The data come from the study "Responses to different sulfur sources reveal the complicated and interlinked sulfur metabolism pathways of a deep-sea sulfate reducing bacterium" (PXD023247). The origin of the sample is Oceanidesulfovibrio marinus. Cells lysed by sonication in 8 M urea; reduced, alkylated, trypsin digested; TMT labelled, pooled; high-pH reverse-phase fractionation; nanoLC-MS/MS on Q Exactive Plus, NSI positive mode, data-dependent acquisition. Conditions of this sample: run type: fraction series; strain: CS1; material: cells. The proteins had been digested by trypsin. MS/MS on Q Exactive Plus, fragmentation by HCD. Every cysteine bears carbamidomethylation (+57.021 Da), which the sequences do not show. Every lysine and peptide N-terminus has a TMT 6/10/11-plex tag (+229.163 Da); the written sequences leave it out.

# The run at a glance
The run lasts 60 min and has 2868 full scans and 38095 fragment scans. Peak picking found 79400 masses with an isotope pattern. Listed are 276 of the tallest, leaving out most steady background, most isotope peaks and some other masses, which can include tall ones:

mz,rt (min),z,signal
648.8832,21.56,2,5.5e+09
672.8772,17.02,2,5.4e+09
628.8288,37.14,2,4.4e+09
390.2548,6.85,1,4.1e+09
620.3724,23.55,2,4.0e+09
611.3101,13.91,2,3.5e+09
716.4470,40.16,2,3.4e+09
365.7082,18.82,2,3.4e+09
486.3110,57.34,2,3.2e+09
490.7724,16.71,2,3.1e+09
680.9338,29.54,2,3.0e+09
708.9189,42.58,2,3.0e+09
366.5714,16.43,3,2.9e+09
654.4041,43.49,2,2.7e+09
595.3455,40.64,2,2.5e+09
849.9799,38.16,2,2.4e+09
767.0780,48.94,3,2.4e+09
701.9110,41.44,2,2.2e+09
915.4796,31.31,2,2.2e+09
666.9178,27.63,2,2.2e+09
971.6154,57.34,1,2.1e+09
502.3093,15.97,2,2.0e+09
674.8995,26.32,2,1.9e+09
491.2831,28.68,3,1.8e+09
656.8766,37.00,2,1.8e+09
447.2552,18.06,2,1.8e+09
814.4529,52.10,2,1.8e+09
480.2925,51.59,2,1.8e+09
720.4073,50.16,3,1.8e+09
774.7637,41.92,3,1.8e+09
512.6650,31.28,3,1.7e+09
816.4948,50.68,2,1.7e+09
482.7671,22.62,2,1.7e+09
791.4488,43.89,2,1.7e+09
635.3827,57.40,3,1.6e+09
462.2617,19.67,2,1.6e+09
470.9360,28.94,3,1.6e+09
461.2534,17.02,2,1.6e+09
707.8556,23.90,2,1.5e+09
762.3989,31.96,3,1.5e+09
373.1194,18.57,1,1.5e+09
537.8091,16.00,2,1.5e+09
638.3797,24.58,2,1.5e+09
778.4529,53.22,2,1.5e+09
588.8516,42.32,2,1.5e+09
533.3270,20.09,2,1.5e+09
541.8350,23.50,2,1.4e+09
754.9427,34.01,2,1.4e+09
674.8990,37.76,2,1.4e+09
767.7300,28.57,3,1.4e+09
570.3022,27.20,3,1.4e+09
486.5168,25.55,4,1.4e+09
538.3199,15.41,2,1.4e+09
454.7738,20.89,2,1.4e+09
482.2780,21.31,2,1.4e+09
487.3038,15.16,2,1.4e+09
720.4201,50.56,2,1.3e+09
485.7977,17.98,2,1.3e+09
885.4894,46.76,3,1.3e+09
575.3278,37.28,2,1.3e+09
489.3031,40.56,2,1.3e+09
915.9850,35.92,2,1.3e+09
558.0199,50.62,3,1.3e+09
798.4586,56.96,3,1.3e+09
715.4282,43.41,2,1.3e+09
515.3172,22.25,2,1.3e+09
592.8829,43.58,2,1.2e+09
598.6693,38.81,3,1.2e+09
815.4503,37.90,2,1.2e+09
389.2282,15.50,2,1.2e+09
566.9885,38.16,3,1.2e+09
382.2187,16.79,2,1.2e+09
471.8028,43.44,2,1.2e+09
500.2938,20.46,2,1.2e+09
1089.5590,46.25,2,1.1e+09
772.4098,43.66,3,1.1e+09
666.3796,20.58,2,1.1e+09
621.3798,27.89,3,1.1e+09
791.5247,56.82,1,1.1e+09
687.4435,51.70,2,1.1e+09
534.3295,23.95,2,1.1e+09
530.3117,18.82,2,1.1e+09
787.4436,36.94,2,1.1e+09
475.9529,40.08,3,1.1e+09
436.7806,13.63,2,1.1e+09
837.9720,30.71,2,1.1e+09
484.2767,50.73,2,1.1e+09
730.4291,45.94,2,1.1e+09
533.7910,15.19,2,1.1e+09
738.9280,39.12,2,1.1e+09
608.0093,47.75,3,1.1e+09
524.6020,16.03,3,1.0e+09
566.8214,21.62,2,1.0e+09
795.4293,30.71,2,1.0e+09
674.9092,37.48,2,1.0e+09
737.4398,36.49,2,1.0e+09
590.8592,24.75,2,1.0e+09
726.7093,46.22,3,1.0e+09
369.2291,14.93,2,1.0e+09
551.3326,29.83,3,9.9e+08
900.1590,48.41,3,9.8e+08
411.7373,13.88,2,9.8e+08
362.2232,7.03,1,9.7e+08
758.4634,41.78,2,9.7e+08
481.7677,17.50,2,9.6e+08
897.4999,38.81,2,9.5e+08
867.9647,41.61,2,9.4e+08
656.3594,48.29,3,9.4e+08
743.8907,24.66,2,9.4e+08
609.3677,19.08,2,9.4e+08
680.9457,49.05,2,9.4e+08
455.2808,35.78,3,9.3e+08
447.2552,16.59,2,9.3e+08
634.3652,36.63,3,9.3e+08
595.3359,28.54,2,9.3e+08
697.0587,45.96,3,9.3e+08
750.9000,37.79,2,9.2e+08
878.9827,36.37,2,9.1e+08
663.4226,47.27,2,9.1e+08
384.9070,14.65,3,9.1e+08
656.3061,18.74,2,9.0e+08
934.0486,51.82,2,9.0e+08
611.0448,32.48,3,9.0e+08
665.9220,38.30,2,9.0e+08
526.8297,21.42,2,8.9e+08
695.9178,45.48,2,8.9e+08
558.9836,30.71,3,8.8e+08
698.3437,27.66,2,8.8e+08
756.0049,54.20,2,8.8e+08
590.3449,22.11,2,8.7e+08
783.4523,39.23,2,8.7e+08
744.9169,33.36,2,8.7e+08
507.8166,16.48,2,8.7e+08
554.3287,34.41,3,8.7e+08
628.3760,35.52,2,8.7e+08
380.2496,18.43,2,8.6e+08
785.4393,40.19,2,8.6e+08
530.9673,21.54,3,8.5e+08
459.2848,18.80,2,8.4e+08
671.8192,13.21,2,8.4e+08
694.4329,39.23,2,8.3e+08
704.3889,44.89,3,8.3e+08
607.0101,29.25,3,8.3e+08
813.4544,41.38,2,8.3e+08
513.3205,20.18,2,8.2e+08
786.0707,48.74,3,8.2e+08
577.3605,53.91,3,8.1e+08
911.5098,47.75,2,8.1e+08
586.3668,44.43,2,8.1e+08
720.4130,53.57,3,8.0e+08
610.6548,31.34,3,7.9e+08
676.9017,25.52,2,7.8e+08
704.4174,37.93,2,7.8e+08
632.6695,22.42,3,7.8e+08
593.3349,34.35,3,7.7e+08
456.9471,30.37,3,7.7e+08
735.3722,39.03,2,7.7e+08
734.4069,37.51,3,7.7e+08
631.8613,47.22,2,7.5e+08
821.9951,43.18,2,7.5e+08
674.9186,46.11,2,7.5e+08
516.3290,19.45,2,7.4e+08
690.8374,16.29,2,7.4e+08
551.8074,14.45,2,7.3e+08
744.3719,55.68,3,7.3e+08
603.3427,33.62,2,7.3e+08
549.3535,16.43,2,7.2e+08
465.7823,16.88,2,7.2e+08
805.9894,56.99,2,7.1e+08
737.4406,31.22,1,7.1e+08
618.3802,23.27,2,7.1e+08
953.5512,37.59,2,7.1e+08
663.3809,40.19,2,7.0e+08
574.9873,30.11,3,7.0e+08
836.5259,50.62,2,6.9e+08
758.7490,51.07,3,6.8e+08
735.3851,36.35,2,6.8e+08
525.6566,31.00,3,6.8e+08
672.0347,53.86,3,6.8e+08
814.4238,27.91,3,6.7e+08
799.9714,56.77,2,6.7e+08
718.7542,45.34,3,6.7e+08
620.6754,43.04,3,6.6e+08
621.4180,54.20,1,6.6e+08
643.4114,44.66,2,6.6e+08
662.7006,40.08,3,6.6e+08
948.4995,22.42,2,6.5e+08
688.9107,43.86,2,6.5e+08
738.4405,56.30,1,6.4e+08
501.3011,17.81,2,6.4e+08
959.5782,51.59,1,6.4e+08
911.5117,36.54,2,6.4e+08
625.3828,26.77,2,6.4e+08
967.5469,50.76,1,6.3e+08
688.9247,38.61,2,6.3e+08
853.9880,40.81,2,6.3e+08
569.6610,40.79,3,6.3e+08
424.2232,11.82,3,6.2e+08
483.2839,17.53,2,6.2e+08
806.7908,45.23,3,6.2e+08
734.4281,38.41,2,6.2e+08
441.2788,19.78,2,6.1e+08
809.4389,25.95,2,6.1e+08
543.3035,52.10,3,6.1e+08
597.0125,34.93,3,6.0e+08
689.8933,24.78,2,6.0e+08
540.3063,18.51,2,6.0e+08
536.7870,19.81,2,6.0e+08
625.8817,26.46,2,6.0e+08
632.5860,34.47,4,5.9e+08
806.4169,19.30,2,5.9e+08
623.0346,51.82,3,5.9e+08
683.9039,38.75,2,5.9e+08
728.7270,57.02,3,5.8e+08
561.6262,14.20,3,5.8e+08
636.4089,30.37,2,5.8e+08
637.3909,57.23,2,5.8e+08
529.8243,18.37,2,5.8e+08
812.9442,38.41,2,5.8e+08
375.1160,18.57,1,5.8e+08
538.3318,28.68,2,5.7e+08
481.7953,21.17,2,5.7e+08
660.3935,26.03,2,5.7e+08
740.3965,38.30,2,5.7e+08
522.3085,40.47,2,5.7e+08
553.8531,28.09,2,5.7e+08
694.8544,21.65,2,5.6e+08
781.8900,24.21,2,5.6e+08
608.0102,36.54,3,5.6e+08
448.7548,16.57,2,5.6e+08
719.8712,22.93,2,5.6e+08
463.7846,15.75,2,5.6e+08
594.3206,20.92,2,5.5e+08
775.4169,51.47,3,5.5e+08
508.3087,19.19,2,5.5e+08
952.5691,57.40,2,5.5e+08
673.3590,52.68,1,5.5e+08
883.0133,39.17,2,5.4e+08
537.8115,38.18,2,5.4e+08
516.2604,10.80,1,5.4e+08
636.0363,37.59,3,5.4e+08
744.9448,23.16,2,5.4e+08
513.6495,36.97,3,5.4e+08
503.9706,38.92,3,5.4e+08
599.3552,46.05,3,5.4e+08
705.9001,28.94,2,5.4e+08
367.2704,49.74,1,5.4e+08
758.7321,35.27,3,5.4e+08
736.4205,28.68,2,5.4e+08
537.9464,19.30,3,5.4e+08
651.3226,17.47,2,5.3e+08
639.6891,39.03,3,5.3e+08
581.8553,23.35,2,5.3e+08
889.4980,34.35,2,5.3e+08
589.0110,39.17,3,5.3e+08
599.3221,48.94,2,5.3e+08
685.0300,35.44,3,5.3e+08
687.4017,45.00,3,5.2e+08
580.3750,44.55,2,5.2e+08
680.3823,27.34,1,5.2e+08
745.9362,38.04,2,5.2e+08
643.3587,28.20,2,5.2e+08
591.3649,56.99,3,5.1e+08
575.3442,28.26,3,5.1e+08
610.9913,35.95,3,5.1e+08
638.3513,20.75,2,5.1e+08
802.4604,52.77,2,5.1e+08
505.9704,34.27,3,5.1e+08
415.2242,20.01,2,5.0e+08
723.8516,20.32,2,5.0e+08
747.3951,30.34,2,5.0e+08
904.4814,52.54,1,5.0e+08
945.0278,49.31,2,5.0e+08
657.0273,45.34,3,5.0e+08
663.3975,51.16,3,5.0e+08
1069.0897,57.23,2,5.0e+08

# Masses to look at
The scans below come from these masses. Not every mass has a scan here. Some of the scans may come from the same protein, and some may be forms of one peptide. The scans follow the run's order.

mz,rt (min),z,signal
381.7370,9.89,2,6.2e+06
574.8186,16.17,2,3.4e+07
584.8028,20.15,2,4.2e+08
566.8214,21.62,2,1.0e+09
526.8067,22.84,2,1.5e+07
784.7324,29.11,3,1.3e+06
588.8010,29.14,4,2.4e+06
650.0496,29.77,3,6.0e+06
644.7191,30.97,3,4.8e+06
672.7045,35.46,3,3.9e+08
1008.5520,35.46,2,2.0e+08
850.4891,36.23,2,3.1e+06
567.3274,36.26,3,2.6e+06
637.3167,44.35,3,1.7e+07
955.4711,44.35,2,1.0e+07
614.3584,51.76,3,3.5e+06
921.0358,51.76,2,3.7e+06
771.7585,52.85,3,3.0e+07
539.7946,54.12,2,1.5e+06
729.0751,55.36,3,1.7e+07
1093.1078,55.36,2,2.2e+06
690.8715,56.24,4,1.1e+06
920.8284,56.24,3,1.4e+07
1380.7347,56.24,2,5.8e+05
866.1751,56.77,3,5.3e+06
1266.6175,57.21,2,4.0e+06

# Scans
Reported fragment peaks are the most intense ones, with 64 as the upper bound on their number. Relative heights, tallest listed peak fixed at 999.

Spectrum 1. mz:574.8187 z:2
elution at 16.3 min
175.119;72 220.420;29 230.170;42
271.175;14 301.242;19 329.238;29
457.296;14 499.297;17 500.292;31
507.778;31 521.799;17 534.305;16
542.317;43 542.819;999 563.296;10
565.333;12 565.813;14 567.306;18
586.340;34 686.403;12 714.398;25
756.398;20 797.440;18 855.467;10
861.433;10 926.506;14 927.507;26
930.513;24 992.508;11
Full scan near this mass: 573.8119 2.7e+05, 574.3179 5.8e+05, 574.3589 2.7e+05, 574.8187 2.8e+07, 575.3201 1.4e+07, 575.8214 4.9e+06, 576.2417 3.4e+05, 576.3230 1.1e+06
Interpreted peaks:
175.119,y1
563.296,y4
329.238,b1
457.296,b2
586.340,b3
714.398,b4
861.433,b5
271.175,y2-NH3
499.297,y4-CH4SO
756.398,y6-CH4SO
301.242,a1
686.403,a4
542.819,precursor-CH4SO 2+
565.813,precursor-H2O 2+
230.170,tag ion
Candidate peptides:
* VQEQM(+15.99)LR	0.90
Protein: Tripartite tricarboxylate transporter substrate binding protein (DQK91_02530, A0A6P1ZLY3)

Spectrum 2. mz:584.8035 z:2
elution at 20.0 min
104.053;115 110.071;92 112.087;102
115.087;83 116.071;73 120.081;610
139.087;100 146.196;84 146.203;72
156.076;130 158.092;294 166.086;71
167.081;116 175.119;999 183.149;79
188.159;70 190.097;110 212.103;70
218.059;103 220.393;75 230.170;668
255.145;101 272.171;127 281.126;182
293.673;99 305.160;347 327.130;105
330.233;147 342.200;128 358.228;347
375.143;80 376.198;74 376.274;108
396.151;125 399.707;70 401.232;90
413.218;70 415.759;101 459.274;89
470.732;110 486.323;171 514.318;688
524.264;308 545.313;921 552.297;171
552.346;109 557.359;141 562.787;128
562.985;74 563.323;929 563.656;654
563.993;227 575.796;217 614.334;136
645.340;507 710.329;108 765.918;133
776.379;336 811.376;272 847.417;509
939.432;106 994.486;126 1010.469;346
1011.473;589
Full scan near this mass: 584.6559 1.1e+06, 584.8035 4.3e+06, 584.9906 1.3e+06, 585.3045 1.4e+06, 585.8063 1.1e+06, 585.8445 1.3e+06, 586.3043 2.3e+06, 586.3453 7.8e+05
Interpreted peaks:
175.119,y1
524.264,y4
710.329,y6
811.376,y7
358.228,b1
459.274,b2
645.340,b4
776.379,b5
847.417,b6
994.486,b7
158.092,y1-NH3
305.160,y2-NH3
376.198,y3-NH3
330.233,a1
575.796,precursor-H2O 2+
104.053,imm M
112.087,imm R-NH3
120.081,imm F
230.170,tag ion
Candidate peptides:
* QTGEMAFR	0.99
Protein: ABC transporter substrate-binding protein (E8L03_19005, A0ABX6NJW2)

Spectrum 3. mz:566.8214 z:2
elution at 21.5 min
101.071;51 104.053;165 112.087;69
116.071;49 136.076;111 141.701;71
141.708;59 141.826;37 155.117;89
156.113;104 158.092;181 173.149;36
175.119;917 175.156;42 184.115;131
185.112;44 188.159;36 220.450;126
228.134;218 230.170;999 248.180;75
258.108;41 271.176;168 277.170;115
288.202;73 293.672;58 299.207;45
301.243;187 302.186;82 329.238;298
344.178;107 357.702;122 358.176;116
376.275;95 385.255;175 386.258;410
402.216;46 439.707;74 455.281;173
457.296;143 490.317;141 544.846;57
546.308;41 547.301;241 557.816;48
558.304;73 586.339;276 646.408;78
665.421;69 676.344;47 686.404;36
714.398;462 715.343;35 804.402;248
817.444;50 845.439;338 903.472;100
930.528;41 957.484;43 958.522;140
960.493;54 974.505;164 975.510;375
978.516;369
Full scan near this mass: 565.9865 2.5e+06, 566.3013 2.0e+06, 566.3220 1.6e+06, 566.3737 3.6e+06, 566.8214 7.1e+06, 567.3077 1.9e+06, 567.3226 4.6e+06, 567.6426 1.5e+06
Relative to scan 1, this peptide measures about 15.99 Da lighter. Shared peaks include scan 1's b1, b2, b3, b4 and y1. Moved by the same mass: scan 1's b5 to 845.439, y4 to 547.301.
Interpreted peaks:
175.119,y1
288.202,y2
547.301,y4
676.344,y5
804.402,y6
329.238,b1
457.296,b2
586.339,b3
714.398,b4
845.439,b5
958.522,b6
158.092,y1-NH3
271.176,y2-NH3
402.216,y3-NH3
301.243,a1
686.404,a4
817.444,a5
930.528,a6
557.816,precursor-H2O 2+
558.304,precursor-NH3 2+
258.108,int. QE
101.071,imm Q
104.053,imm M
112.087,imm R-NH3
230.170,tag ion
Candidate peptides:
* VQEQMLR	0.99
Protein: Tripartite tricarboxylate transporter substrate binding protein (DQK91_02530, A0A6P1ZLY3)

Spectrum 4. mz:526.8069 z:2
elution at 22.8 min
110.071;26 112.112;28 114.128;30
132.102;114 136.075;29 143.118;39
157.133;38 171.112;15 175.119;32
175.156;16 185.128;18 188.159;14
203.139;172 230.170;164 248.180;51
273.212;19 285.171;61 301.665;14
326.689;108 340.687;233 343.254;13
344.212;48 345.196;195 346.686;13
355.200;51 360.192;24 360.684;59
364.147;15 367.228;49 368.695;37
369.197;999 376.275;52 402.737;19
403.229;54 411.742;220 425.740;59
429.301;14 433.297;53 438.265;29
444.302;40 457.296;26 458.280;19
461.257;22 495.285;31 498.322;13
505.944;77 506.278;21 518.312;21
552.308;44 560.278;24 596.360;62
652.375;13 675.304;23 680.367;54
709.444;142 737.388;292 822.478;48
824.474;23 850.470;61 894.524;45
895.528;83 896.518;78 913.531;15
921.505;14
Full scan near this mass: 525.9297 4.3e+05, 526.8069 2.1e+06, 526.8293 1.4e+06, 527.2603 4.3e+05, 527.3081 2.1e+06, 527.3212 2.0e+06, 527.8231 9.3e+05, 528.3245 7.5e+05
Interpreted peaks:
132.102,y1
203.139,y2
367.228,b1
438.265,b2
495.285,b3
552.308,b4
680.367,b5
340.687,b5 2+
737.388,b6
369.197,b6 2+
850.470,b7
425.740,b7 2+
921.505,b8
461.257,b8 2+
185.128,y2-H2O
360.192,b6-H2O 2+
360.684,b6-NH3 2+
652.375,a5
822.478,a7
143.118,int. GI-CO
171.112,int. GI
110.071,imm H
230.170,tag ion
Candidate peptides:
* HAGGQGIAL	0.99
Protein: Universal stress protein (DQK91_15410, A0A6P1ZFV4)

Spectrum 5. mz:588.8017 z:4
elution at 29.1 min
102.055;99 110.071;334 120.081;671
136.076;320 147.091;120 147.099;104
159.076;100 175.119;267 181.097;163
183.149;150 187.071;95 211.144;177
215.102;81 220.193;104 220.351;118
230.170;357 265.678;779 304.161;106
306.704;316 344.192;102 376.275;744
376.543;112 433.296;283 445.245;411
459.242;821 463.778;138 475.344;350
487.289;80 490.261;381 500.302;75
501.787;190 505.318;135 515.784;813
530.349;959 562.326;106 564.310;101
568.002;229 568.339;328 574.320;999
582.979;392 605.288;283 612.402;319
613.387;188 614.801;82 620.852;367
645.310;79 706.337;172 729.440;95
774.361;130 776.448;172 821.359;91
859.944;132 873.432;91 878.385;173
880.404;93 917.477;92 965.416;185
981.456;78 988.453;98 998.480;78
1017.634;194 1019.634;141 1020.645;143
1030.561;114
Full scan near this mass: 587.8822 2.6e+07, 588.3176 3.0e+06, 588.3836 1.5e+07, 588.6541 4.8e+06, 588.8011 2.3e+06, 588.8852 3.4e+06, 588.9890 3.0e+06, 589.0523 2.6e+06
Interpreted peaks:
175.119,y1
304.161,y2
490.261,y4
605.288,y5
706.337,y6
821.359,y7
878.385,y8
965.416,y9
917.477,b6
459.242,b6 2+
1030.561,b7
515.784,b7 2+
344.192,b7 3+
564.310,b8 2+
376.543,b8 3+
620.852,b9 2+
445.245,int. PLFS
102.055,imm E
110.071,imm H
120.081,imm F
230.170,tag ion
Candidate peptides:
* VAHENHIPLFSGDTDSVER	0.99
Protein: ABC transporter substrate-binding protein (E8L03_19005, A0ABX6NJW2)

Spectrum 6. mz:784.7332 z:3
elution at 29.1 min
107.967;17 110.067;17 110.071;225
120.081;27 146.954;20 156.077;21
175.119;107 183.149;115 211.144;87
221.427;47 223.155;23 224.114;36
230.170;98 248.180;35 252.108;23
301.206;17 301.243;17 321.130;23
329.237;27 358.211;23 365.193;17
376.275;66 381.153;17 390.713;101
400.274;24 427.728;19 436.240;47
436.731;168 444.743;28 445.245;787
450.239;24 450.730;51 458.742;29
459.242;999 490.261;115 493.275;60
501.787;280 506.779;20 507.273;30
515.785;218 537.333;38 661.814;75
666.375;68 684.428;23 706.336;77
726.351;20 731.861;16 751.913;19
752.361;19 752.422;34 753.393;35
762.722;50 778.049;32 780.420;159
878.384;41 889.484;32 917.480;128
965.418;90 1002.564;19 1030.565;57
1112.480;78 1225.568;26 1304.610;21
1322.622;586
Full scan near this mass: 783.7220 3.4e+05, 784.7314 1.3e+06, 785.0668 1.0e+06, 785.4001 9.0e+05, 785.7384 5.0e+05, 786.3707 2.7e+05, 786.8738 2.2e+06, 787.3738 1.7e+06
Same neutral mass as scan 5, in a different charge state and at about the same time. Shared peaks include scan 5's b6 2+, b7, b7 2+, y1, y4, y6, y8 and y9.
Interpreted peaks:
175.119,y1
490.261,y4
706.336,y6
878.384,y8
965.418,y9
1112.480,y10
1225.568,y11
1322.622,y12
661.814,y12 2+
329.237,b1
400.274,b2
537.333,b3
666.375,b4
780.420,b5
390.713,b5 2+
917.480,b6
459.242,b6 2+
1030.565,b7
515.785,b7 2+
1304.610,y12-H2O
450.239,b6-H2O 2+
450.730,b6-NH3 2+
506.779,b7-H2O 2+
507.273,b7-NH3 2+
301.243,a1
752.422,a5
889.484,a6
1002.564,a7
183.149,int. IP-CO
211.144,int. IP
224.114,int. NH-CO
252.108,int. NH
358.211,int. PLF
365.193,int. NHI
381.153,int. HEN
445.245,int. PLFS
110.071,imm H
120.081,imm F
230.170,tag ion
Candidate peptides:
* VAHENHIPLFSGDTDSVER	0.99
Protein: ABC transporter substrate-binding protein (E8L03_19005, A0ABX6NJW2)

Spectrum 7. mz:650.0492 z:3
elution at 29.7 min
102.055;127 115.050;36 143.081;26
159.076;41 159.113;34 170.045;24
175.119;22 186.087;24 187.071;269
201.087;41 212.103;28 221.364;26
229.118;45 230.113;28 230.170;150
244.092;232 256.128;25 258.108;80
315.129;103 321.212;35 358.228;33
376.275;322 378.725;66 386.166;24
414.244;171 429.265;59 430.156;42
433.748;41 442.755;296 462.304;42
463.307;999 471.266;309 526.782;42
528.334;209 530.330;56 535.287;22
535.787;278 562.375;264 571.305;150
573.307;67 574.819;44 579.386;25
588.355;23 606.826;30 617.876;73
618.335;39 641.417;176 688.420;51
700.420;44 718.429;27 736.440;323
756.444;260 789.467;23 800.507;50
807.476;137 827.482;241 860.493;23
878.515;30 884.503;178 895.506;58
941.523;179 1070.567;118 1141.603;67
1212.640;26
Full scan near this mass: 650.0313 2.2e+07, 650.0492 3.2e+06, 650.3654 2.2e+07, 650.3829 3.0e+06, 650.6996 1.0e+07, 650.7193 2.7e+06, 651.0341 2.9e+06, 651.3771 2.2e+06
Interpreted peaks:
376.275,y1
800.507,y5
579.386,y6 2+
688.420,y7 2+
573.307,b3
574.819,b5 2+
102.055,imm E
230.170,tag ion
Candidate peptides:
* VEDW(+31.99)KPVVEK	0.40
Protein: Tripartite tricarboxylate transporter substrate binding protein (DQK91_02530, A0A6P1ZLY3), if the peptide is right

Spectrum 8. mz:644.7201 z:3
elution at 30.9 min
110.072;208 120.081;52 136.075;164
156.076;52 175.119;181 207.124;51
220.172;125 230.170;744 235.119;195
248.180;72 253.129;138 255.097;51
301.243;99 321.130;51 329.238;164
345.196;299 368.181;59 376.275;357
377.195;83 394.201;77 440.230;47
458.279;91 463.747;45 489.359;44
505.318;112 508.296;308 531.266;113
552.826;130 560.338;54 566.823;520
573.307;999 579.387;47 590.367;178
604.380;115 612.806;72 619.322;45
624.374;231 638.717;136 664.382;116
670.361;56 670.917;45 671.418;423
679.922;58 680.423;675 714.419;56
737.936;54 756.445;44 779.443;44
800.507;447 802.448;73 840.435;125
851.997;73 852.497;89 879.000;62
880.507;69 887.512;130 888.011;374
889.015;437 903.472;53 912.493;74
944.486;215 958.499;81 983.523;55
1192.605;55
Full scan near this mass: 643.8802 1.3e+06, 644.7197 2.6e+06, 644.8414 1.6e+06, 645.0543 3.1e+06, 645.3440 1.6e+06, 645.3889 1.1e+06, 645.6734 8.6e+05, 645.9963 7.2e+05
Interpreted peaks:
376.275,y1
505.318,y2
604.380,y3
800.507,y5
579.387,y6 2+
680.423,y7 2+
737.936,y8 2+
329.238,b1
458.279,b2
573.307,b3
566.823,b5 2+
714.419,b8 2+
671.418,y7-H2O 2+
301.243,a1
638.717,precursor-H2O 3+
560.338,int. W(+15.99)K
230.170,tag ion
Candidate peptides:
* VEDW(+15.99)KPVVEK	0.90
Protein: Tripartite tricarboxylate transporter substrate binding protein (DQK91_02530, A0A6P1ZLY3)

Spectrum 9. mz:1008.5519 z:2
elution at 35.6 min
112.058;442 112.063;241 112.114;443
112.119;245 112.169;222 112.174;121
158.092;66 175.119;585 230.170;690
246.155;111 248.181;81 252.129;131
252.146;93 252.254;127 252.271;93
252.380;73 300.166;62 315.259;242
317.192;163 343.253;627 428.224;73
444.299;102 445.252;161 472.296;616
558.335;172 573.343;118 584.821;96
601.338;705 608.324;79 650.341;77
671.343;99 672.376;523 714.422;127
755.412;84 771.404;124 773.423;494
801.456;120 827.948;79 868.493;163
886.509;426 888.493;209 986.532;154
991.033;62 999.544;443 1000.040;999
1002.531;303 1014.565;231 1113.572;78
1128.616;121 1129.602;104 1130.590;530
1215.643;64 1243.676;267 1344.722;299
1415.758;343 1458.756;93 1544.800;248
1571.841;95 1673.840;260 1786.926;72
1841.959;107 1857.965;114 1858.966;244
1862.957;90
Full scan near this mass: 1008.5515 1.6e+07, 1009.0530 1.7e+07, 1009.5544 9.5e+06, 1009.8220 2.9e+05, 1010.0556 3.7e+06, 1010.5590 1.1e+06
Interpreted peaks:
175.119,y1
246.155,y2
317.192,y3
445.252,y4
558.335,y5
714.422,y7
801.456,y8
888.493,y9
1002.531,y10
1130.590,y11
1243.676,y12
1344.722,y13
1415.758,y14
1544.800,y15
1673.840,y16
343.253,b1
472.296,b2
601.338,b3
672.376,b4
773.423,b5
886.509,b6
1014.565,b7
1128.616,b8
1215.643,b9
1458.756,b12
1571.841,b13
158.092,y1-NH3
300.166,y3-NH3
428.224,y4-NH3
1113.572,y11-NH3
755.412,b5-H2O
868.493,b6-H2O
315.259,a1
444.299,a2
573.343,a3
999.544,precursor-H2O 2+
1000.040,precursor-NH3 2+
230.170,tag ion
Candidate peptides:
* LEEATIQNSSGVLQAAR	0.99
Protein: ABC transporter substrate-binding protein (E8L03_19005, A0ABX6NJW2)

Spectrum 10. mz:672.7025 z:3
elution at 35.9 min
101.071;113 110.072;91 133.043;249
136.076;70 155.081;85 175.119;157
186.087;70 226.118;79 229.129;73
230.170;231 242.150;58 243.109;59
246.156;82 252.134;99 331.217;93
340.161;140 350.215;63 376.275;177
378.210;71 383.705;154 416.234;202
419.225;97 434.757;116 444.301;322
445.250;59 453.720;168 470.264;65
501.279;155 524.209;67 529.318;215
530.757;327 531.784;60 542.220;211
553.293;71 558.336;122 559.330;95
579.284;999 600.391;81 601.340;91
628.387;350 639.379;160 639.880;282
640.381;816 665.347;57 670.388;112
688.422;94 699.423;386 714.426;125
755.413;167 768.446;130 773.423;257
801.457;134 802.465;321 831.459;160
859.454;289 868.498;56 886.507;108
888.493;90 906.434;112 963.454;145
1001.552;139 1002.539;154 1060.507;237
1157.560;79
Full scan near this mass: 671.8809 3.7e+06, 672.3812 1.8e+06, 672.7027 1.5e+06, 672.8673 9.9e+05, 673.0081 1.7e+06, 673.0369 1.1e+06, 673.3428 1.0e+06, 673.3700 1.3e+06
Same neutral mass as scan 9, in a different charge state and at about the same time. Recurring here: that scan's y1, y2, y4, y5, y7, y8, y9 and y10.
Interpreted peaks:
175.119,y1
246.156,y2
445.250,y4
558.336,y5
714.426,y7
801.457,y8
888.493,y9
1002.539,y10
601.340,b3
773.423,b5
886.507,b6
229.129,y2-NH3
640.381,y6-NH3
755.413,b5-H2O
868.498,b6-H2O
444.301,a2
101.071,imm Q
230.170,tag ion
Candidate peptides:
* LEEATIQNSSGVLQAAR	0.99
Protein: ABC transporter substrate-binding protein (E8L03_19005, A0ABX6NJW2)

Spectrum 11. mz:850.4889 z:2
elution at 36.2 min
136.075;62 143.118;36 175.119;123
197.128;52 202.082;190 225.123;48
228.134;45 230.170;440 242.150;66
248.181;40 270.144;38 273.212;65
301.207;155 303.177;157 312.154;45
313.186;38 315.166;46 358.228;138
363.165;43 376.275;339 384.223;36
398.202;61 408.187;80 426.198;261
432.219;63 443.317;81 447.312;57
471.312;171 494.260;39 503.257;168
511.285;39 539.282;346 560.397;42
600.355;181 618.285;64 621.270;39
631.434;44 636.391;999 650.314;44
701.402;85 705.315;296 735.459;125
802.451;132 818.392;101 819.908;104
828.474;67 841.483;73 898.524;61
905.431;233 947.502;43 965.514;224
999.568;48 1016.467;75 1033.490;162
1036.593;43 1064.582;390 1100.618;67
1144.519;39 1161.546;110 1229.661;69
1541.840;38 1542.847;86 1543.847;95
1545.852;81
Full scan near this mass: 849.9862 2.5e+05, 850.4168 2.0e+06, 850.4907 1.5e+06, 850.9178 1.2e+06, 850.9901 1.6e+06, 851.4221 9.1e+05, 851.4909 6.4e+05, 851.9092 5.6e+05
Interpreted peaks:
376.275,y1
636.391,y3
735.459,y4
898.524,y5
999.568,y6
1100.618,y7
1229.661,y8
301.207,b1
358.228,b2
471.312,b3
600.355,b4
701.402,b5
802.451,b6
965.514,b7
1064.582,b8
947.502,b7-H2O
273.212,a1
443.317,a3
1036.593,a8
841.483,precursor-H2O 2+
197.128,int. VP
136.075,imm Y
230.170,tag ion
Candidate peptides:
* AGIETTYVPYK	0.99
Protein: Tripartite tricarboxylate transporter substrate binding protein (DQK91_02530, A0A6P1ZLY3)

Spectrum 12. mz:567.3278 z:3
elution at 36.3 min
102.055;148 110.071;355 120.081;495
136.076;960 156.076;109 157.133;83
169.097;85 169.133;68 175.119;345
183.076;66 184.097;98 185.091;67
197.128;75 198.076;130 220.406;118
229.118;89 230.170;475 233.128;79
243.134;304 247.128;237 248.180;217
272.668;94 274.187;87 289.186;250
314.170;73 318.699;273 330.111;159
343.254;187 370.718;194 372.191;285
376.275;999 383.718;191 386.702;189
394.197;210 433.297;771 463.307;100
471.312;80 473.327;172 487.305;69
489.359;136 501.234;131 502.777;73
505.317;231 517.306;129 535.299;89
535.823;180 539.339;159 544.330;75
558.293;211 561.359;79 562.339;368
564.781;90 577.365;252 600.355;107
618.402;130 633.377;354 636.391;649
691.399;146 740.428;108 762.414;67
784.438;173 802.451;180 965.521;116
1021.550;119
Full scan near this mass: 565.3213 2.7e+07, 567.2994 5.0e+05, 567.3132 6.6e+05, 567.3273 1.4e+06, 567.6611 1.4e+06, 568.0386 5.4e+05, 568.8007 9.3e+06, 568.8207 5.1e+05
The same neutral mass as scan 11, in a different charge state and at about the same time. Recurring here: scan 11's b3, b4, b6, b7, y1 and y3.
Interpreted peaks:
376.275,y1
539.339,y2
636.391,y3
318.699,y3 2+
471.312,b3
600.355,b4
802.451,b6
965.521,b7
784.438,b6-H2O
102.055,imm E
136.076,imm Y
230.170,tag ion
Candidate peptides:
* AGIETTYVPYK	0.99
Protein: Tripartite tricarboxylate transporter substrate binding protein (DQK91_02530, A0A6P1ZLY3)

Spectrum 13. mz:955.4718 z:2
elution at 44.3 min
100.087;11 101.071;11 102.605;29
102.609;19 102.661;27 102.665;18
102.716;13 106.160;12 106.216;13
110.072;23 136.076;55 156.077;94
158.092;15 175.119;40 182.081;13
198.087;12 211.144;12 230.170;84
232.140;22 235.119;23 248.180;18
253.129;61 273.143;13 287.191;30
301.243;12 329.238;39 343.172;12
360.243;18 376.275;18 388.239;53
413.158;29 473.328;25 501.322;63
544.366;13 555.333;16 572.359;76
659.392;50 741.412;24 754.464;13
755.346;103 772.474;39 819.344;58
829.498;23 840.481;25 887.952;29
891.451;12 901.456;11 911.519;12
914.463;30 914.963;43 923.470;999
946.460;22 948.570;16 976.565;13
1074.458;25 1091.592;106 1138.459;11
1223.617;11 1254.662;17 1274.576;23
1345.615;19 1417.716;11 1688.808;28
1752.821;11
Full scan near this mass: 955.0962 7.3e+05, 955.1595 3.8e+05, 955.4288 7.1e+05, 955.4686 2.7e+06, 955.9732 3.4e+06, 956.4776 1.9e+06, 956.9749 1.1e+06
Interpreted peaks:
175.119,y1
232.140,y2
819.344,y6
1138.459,y9
287.191,b1
388.239,b2
501.322,b3
572.359,b4
659.392,b5
772.474,b6
829.498,b7
976.565,b8
1091.592,b9
1254.662,b10
1417.716,b11
158.092,y1-NH3
755.346,y6-CH4SO
1074.458,y9-CH4SO
1274.576,y11-CH4SO
1345.615,y12-CH4SO
754.464,b6-H2O
360.243,a2
473.328,a3
544.366,a4
948.570,a8
923.470,precursor-CH4SO 2+
946.460,precursor-H2O 2+
136.076,imm Y
230.170,tag ion
Candidate peptides:
* GTLASLGFDYYNM(+15.99)GR	0.99
Protein: ABC transporter substrate-binding protein (E8L03_19005, A0ABX6NJW2)

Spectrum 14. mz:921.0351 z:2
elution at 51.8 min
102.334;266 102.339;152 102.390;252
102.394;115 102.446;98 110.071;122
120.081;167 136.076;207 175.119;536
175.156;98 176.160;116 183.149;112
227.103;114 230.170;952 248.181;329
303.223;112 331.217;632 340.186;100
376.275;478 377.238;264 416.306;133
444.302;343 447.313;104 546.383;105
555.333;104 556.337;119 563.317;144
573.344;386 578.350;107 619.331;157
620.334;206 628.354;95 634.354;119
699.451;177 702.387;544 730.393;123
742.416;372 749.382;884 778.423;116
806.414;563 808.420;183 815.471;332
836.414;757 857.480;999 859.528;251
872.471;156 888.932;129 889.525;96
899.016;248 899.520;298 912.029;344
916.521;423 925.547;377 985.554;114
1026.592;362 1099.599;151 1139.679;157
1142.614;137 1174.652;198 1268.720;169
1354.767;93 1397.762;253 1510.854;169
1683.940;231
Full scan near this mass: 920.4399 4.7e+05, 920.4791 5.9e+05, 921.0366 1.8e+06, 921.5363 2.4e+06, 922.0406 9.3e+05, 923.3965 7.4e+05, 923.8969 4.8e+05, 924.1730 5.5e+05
Interpreted peaks:
175.119,y1
699.451,y6
925.547,y8
1026.592,y9
1139.679,y10
1268.720,y11
1397.762,y12
1510.854,y13
331.217,b1
444.302,b2
573.344,b3
702.387,b4
815.471,b5
916.521,b6
1142.614,b8
1354.767,b10
555.333,b3-H2O
303.223,a1
416.306,a2
912.029,precursor-H2O 2+
340.186,int. PEL
230.170,tag ion
Candidate peptides:
* TIEEITPELVQLAR	0.99
Protein: Peptide deformylase (def, A0ABX6NK44)

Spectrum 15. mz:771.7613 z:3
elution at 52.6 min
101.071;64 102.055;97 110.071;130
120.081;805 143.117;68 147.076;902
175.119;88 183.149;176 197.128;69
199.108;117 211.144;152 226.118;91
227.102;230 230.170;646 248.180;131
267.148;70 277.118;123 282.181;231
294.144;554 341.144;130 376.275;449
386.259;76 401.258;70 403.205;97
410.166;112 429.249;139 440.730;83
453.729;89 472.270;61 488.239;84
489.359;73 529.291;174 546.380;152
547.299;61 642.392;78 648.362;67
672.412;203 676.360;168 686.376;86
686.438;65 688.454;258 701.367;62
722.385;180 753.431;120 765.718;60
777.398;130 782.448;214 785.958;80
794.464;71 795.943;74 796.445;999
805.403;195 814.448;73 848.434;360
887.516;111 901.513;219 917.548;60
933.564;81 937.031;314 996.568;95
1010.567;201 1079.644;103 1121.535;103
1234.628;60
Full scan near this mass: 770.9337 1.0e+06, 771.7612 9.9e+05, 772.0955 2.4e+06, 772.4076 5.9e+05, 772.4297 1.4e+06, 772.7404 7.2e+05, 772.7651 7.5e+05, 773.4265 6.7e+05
Interpreted peaks:
147.076,y1
294.144,y2
722.385,y6
1079.644,y7
472.270,b3
529.291,b4
676.360,b5
805.403,b6
1121.535,b9
1234.628,b10
796.445,b11 2+
901.513,b13 2+
937.031,b14 2+
1010.567,b15 2+
277.118,y2-NH3
648.362,a5
183.149,int. PI-CO
211.144,int. PI
282.181,int. PIA
429.249,int. PIAF
686.438,int. SQIK
101.071,imm Q
102.055,imm E
120.081,imm F
230.170,tag ion
Candidate peptides:
* GNAGFETSQIKPIAFFQ	0.99
Protein: Tripartite tricarboxylate transporter substrate binding protein (DQK91_02530, A0A6P1ZLY3)

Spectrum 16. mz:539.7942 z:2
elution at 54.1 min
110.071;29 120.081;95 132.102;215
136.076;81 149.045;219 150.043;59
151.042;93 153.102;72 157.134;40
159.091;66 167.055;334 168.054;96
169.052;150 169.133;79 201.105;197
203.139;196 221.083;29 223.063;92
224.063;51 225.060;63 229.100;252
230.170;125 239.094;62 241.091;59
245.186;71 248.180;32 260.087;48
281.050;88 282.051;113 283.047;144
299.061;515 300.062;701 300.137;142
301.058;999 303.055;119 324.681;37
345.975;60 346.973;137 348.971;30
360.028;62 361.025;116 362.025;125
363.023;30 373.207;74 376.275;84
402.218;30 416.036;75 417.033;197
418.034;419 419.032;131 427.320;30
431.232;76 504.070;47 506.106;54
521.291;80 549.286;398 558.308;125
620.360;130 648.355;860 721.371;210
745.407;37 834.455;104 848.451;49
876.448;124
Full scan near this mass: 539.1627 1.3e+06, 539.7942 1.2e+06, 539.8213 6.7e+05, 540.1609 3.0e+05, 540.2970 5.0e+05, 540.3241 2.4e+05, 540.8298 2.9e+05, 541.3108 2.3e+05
Interpreted peaks:
132.102,y1
203.139,y2
431.232,y4
402.218,b2
549.286,b3
648.355,b4
745.407,b5
876.448,b6
521.291,a3
620.360,a4
848.451,a6
300.137,int. PMA
120.081,imm F
230.170,tag ion
Candidate peptides:
* DGFVPMAL	0.99
Protein: Tripartite tricarboxylate transporter substrate binding protein (DQK91_02530, A0A6P1ZLY3)

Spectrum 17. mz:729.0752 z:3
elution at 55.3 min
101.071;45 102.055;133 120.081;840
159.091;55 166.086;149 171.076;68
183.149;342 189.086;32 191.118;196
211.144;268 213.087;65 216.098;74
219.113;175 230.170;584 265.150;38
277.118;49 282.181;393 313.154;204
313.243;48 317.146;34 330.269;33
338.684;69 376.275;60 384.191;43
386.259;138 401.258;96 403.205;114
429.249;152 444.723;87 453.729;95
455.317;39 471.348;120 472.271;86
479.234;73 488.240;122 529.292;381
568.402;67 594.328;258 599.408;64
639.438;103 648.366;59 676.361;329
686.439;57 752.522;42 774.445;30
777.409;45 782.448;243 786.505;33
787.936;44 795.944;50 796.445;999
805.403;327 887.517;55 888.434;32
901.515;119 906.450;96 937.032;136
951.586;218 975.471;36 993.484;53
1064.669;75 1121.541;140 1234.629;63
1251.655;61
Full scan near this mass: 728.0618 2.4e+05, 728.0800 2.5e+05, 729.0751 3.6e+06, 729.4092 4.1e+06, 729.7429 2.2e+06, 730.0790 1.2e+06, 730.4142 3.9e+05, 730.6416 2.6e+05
Relative to scan 15, this peptide measures about 128.06 Da lighter. The peaks in common include scan 15's b4, b5, b6, b9, b10, b11 2+, b13 2+ and b14 2+. Moved by the same mass: that scan's y2 to 166.086 (y1 here), y6 to 594.328 (y5 here), y7 to 951.586 (y6 here).
Interpreted peaks:
166.086,y1
313.154,y2
384.191,y3
594.328,y5
951.586,y6
1064.669,y7
472.271,b3
529.292,b4
676.361,b5
805.403,b6
906.450,b7
993.484,b8
1121.541,b9
1234.629,b10
796.445,b11 2+
901.515,b13 2+
937.032,b14 2+
888.434,b7-H2O
975.471,b8-H2O
787.936,b11-NH3 2+
648.366,a5
777.409,a6
171.076,int. TS-H2O
183.149,int. PI-CO
189.086,int. TS
191.118,int. AF-CO
211.144,int. PI
216.098,int. SQ
219.113,int. AF
277.118,int. FE
282.181,int. PIA
317.146,int. TSQ
429.249,int. PIAF
455.317,int. KP
471.348,int. IK
568.402,int. IKP
599.408,int. QIK
639.438,int. KPIA
686.439,int. SQIK
101.071,imm Q
102.055,imm E
120.081,imm F
230.170,tag ion
Candidate peptides:
* GNAGFETSQIKPIAFF	0.99
Protein: Tripartite tricarboxylate transporter substrate binding protein (DQK91_02530, A0A6P1ZLY3)

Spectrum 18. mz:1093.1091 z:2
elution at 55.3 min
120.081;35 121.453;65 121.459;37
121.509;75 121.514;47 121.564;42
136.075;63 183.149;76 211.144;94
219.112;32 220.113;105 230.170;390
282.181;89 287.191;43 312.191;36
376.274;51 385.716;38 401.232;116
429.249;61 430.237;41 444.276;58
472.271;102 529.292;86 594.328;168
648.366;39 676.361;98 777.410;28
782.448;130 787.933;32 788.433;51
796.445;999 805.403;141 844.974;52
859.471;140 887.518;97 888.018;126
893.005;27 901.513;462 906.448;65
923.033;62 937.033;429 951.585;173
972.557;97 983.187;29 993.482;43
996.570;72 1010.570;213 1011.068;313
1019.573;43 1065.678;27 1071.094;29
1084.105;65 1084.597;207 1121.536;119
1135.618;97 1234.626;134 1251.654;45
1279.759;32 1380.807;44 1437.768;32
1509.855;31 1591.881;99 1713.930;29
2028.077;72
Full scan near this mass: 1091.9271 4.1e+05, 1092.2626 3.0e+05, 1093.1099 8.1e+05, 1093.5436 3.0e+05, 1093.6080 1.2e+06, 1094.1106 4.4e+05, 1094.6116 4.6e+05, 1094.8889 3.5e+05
Same neutral mass as scan 17, in a different charge state and at about the same time. Recurring here: scan 17's b8, b9, b10, b11 2+, b13 2+, b14 2+, y5 and y6.
Interpreted peaks:
594.328,y5
951.585,y6
1279.759,y9
1380.807,y10
1509.855,y11
1713.930,y13
287.191,b1
401.232,b2
472.271,b3
529.292,b4
676.361,b5
805.403,b6
906.448,b7
993.482,b8
1121.536,b9
1234.626,b10
1591.881,b11
796.445,b11 2+
844.974,b12 2+
901.513,b13 2+
937.033,b14 2+
1010.570,b15 2+
787.933,b11-NH3 2+
444.276,a3
648.366,a5
777.410,a6
1084.105,precursor-H2O 2+
1084.597,precursor-NH3 2+
183.149,int. PI-CO
211.144,int. PI
219.112,int. AF
282.181,int. PIA
429.249,int. PIAF
120.081,imm F
230.170,tag ion
788.433,b11-NH3 2+ isotope
1011.068,b15 2+ isotope
Candidate peptides:
* GNAGFETSQIKPIAFF	0.99
Protein: Tripartite tricarboxylate transporter substrate binding protein (DQK91_02530, A0A6P1ZLY3)

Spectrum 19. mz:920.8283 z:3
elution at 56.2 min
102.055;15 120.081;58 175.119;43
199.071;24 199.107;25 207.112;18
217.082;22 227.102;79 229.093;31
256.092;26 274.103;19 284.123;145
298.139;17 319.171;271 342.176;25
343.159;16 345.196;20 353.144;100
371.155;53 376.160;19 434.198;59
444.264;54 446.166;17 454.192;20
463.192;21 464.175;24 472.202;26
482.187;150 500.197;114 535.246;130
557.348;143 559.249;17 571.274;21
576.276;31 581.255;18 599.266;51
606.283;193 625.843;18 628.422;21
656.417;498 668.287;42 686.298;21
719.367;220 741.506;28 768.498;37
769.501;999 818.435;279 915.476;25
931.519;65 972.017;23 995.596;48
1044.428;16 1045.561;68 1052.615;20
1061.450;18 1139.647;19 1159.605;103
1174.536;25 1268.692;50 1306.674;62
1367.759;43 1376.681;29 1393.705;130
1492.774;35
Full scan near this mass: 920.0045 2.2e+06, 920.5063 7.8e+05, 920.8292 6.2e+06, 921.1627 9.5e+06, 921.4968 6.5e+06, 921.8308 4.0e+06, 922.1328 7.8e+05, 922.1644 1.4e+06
Interpreted peaks:
175.119,y1
319.171,y3
434.198,y4
535.246,y5
606.283,y6
719.367,y7
818.435,y8
931.519,y9
1045.561,y10
1159.605,y11
1306.674,y12
1393.705,y13
1492.774,y14
345.196,b1
444.264,b2
557.348,b3
656.417,b4
769.501,b5
995.596,b7
1052.615,b8
1139.647,b9
1268.692,b10
1367.759,b11
1376.681,y13-NH3
628.422,a4
741.506,a5
199.071,int. SE-H2O
199.107,int. PE-CO
217.082,int. SE
227.102,int. PE
229.093,int. NN
256.092,int. EGS-H2O
274.103,int. EGS
284.123,int. PEG
342.176,int. NNI
371.155,int. PEGS
376.160,int. FNN
463.192,int. SFNN
500.197,int. PEGSE
599.266,int. PEGSEV
102.055,imm E
120.081,imm F
Candidate peptides:
* DVLVIPEGSEVSFNNIVLATDGSR	0.99
Protein: Universal stress protein (DQK91_15410, A0A6P1ZFV4)

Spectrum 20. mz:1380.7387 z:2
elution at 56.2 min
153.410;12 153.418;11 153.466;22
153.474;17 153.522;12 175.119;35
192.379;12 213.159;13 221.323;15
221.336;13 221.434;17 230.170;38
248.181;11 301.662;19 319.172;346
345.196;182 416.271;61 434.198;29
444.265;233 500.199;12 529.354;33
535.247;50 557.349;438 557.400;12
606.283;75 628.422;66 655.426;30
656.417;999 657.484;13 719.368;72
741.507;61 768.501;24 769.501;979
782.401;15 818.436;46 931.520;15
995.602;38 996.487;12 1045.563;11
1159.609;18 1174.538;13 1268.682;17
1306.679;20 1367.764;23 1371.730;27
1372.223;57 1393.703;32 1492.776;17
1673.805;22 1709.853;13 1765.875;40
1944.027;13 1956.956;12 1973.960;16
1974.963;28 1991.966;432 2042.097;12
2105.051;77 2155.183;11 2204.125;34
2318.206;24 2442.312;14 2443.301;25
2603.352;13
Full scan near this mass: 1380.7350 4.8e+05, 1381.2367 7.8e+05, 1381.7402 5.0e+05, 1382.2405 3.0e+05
Same neutral mass as scan 19, at another charge and at about the same time. Shared peaks include scan 19's y7, y8, y9, y10, y11, y12, y13 and y14.
Interpreted peaks:
175.119,y1
319.172,y3
434.198,y4
535.247,y5
606.283,y6
719.368,y7
818.436,y8
931.520,y9
1045.563,y10
1159.609,y11
1306.679,y12
1393.703,y13
1492.776,y14
1765.875,y17
1991.966,y19
996.487,y19 2+
2105.051,y20
2204.125,y21
345.196,b1
444.265,b2
557.349,b3
656.417,b4
769.501,b5
995.602,b7
1268.682,b10
1367.764,b11
2042.097,b17
2155.183,b18
2442.312,b21
1973.960,y19-H2O
416.271,a2
529.354,a3
628.422,a4
741.507,a5
1371.730,precursor-H2O 2+
1372.223,precursor-NH3 2+
213.159,int. VL
500.199,int. PEGSE
230.170,tag ion
1974.963,y19-H2O isotope
2443.301,b21 isotope
Candidate peptides:
* DVLVIPEGSEVSFNNIVLATDGSR	0.99
Protein: Universal stress protein (DQK91_15410, A0A6P1ZFV4)

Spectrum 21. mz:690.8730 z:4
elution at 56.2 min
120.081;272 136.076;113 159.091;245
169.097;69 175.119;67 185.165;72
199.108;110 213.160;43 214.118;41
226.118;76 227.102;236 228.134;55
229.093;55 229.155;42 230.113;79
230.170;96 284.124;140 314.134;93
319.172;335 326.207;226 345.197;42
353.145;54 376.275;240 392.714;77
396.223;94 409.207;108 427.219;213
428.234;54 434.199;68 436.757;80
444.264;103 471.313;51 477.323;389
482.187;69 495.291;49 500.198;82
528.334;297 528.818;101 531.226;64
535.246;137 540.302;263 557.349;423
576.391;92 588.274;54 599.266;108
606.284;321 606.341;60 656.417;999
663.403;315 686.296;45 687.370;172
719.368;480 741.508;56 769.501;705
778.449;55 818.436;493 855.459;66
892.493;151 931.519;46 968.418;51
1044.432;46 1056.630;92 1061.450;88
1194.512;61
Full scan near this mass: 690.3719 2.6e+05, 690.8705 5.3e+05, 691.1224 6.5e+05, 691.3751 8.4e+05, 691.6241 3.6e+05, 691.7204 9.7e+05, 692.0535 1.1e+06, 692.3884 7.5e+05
Same neutral mass as scan 20, in a different charge state and at about the same time. The peaks in common include scan 20's y1, y3, y4, y5, y6, y7, y8 and y9.
Interpreted peaks:
175.119,y1
319.172,y3
434.199,y4
535.246,y5
606.284,y6
719.368,y7
818.436,y8
931.519,y9
345.197,b1
444.264,b2
557.349,b3
656.417,b4
769.501,b5
588.274,y6-H2O
741.508,a5
185.165,int. VL-CO
199.108,int. PE-CO
213.160,int. VL
227.102,int. PE
228.134,int. NI
229.093,int. NN
284.124,int. PEG
500.198,int. PEGSE
599.266,int. PEGSEV
120.081,imm F
230.170,tag ion
Candidate peptides:
* DVLVIPEGSEVSFNNIVLATDGSR	0.99
Protein: Universal stress protein (DQK91_15410, A0A6P1ZFV4)

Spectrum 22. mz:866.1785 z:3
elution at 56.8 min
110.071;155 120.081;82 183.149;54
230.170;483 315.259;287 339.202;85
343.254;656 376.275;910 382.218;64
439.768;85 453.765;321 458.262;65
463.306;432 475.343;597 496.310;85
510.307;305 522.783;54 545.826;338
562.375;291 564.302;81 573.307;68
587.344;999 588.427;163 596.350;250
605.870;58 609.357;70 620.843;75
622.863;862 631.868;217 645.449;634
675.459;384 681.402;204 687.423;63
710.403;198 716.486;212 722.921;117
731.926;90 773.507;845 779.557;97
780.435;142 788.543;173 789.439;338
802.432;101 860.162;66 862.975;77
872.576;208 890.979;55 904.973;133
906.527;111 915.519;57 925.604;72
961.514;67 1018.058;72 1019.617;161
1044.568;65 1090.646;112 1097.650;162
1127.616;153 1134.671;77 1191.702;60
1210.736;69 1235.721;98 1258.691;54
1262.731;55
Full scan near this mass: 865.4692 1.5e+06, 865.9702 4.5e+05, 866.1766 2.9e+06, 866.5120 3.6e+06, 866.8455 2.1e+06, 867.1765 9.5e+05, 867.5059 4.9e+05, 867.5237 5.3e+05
Interpreted peaks:
376.275,y1
475.343,y2
588.427,y3
645.449,y4
716.486,y5
773.507,y6
872.576,y7
1134.671,y9
1235.721,y10
343.254,b1
609.357,b3
710.403,b4
906.527,b6
453.765,b6 2+
510.307,b7 2+
1090.646,b8
545.826,b8 2+
1191.702,b9
596.350,b9 2+
1262.731,b10
631.868,b10 2+
681.402,b11 2+
731.926,b12 2+
789.439,b13 2+
862.975,b14 2+
587.344,b9-H2O 2+
622.863,b10-H2O 2+
722.921,b12-H2O 2+
780.435,b13-H2O 2+
315.259,a1
110.071,imm H
120.081,imm F
230.170,tag ion
Candidate peptides:
* IHETPVIATAVTDFVGAGLVK	0.99
Protein: ABC transporter substrate-binding protein (E8L03_19005, A0ABX6NJW2)

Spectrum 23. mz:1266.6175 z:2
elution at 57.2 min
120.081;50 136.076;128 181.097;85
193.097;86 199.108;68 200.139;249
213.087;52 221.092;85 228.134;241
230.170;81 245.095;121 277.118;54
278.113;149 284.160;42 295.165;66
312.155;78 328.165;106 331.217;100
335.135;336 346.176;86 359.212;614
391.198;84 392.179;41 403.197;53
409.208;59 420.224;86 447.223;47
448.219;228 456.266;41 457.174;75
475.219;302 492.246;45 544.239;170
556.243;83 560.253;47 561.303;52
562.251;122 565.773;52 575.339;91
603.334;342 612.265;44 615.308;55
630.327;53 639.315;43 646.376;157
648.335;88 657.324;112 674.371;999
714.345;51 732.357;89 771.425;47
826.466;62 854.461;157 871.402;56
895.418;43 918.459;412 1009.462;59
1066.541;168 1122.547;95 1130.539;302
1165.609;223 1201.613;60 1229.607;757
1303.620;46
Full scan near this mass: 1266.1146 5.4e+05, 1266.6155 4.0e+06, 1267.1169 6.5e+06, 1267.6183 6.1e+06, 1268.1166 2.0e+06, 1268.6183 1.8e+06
Interpreted peaks:
295.165,y2
409.208,y3
1303.620,y11
359.212,b1
456.266,b2
603.334,b3
674.371,b4
771.425,b5
918.459,b6
1130.539,b8
1229.607,b9
391.198,y3-H2O
392.179,y3-NH3
612.265,y5-NH3
854.461,b6-CH4SO
1066.541,b8-CH4SO
1165.609,b9-CH4SO
331.217,a1
575.339,a3
646.376,a4
1201.613,a9
181.097,int. PT-H2O
193.097,int. GY-CO
199.108,int. PT
200.139,int. NL-CO
213.087,int. PD
221.092,int. GY
228.134,int. NL
245.095,int. PM(+15.99)
277.118,int. FE
278.113,int. YN
312.155,int. PDV
328.165,int. PTF-H2O
335.135,int. GYN
346.176,int. PTF
448.219,int. LGYN
457.174,int. PM(+15.99)PD
475.219,int. PTFE
556.243,int. PM(+15.99)PDV
560.253,int. PFAPM(+15.99)
562.251,int. PTFES
657.324,int. PDVPTF
120.081,imm F
136.076,imm Y
230.170,tag ion
Candidate peptides:
* EPFAPM(+15.99)PDVPTFESLGYNLY	0.99
Protein: Tripartite tricarboxylate transporter substrate binding protein (DQK91_02530, A0A6P1ZLY3)

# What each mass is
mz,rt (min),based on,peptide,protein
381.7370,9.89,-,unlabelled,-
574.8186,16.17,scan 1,VQEQM(+15.99)LR,Tripartite tricarboxylate transporter substrate binding protein (A0A6P1ZLY3)
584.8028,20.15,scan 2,QTGEMAFR,ABC transporter substrate-binding protein (A0ABX6NJW2)
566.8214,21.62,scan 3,VQEQMLR,Tripartite tricarboxylate transporter substrate binding protein (A0A6P1ZLY3)
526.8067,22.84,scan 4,HAGGQGIAL,Universal stress protein (A0A6P1ZFV4)
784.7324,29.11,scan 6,VAHENHIPLFSGDTDSVER,ABC transporter substrate-binding protein (A0ABX6NJW2)
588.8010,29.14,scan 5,VAHENHIPLFSGDTDSVER,ABC transporter substrate-binding protein (A0ABX6NJW2)
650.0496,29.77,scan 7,VEDW(+31.99)KPVVEK (only a guess),"Tripartite tricarboxylate transporter substrate binding protein (A0A6P1ZLY3), if the peptide is right"
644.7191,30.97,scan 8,VEDW(+15.99)KPVVEK,Tripartite tricarboxylate transporter substrate binding protein (A0A6P1ZLY3)
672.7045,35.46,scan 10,LEEATIQNSSGVLQAAR,ABC transporter substrate-binding protein (A0ABX6NJW2)
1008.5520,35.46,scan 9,LEEATIQNSSGVLQAAR,ABC transporter substrate-binding protein (A0ABX6NJW2)
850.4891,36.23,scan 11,AGIETTYVPYK,Tripartite tricarboxylate transporter substrate binding protein (A0A6P1ZLY3)
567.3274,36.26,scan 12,AGIETTYVPYK,Tripartite tricarboxylate transporter substrate binding protein (A0A6P1ZLY3)
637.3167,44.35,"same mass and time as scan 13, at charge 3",GTLASLGFDYYNM(+15.99)GR,ABC transporter substrate-binding protein (A0ABX6NJW2)
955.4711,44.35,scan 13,GTLASLGFDYYNM(+15.99)GR,ABC transporter substrate-binding protein (A0ABX6NJW2)
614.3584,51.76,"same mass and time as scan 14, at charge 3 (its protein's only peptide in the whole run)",TIEEITPELVQLAR,def (rests on one peptide)
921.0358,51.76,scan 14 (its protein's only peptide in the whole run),TIEEITPELVQLAR,def (rests on one peptide)
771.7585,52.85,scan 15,GNAGFETSQIKPIAFFQ,Tripartite tricarboxylate transporter substrate binding protein (A0A6P1ZLY3)
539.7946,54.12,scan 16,DGFVPMAL,Tripartite tricarboxylate transporter substrate binding protein (A0A6P1ZLY3)
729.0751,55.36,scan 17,GNAGFETSQIKPIAFF,Tripartite tricarboxylate transporter substrate binding protein (A0A6P1ZLY3)
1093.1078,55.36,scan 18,GNAGFETSQIKPIAFF,Tripartite tricarboxylate transporter substrate binding protein (A0A6P1ZLY3)
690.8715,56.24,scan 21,DVLVIPEGSEVSFNNIVLATDGSR,Universal stress protein (A0A6P1ZFV4)
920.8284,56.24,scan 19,DVLVIPEGSEVSFNNIVLATDGSR,Universal stress protein (A0A6P1ZFV4)
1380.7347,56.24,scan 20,DVLVIPEGSEVSFNNIVLATDGSR,Universal stress protein (A0A6P1ZFV4)
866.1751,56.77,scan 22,IHETPVIATAVTDFVGAGLVK,ABC transporter substrate-binding protein (A0ABX6NJW2)
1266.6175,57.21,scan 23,EPFAPM(+15.99)PDVPTFESLGYNLY,Tripartite tricarboxylate transporter substrate binding protein (A0A6P1ZLY3)

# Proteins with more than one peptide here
- Scans 1, 3, 8, 11, 12, 15, 16, 17, 18 and 23: 7 peptides of Tripartite tricarboxylate transporter substrate binding protein (DQK91_02530, A0A6P1ZLY3). These scans cover residues 105-121, 174-184, 224-243, 277-291 and 304-313 of its 316 residues. Scan 7 may belong here too.
- Scans 2, 5, 6, 9, 10, 13 and 22: 5 peptides of ABC transporter substrate-binding protein (E8L03_19005, A0ABX6NJW2). These scans cover residues 100-120, 184-200 and 227-268 of its 316 residues.
- Scans 4, 19, 20 and 21: 2 peptides of Universal stress protein (DQK91_15410, A0A6P1ZFV4). These scans cover residues 20-28 and 137-160 of its 283 residues.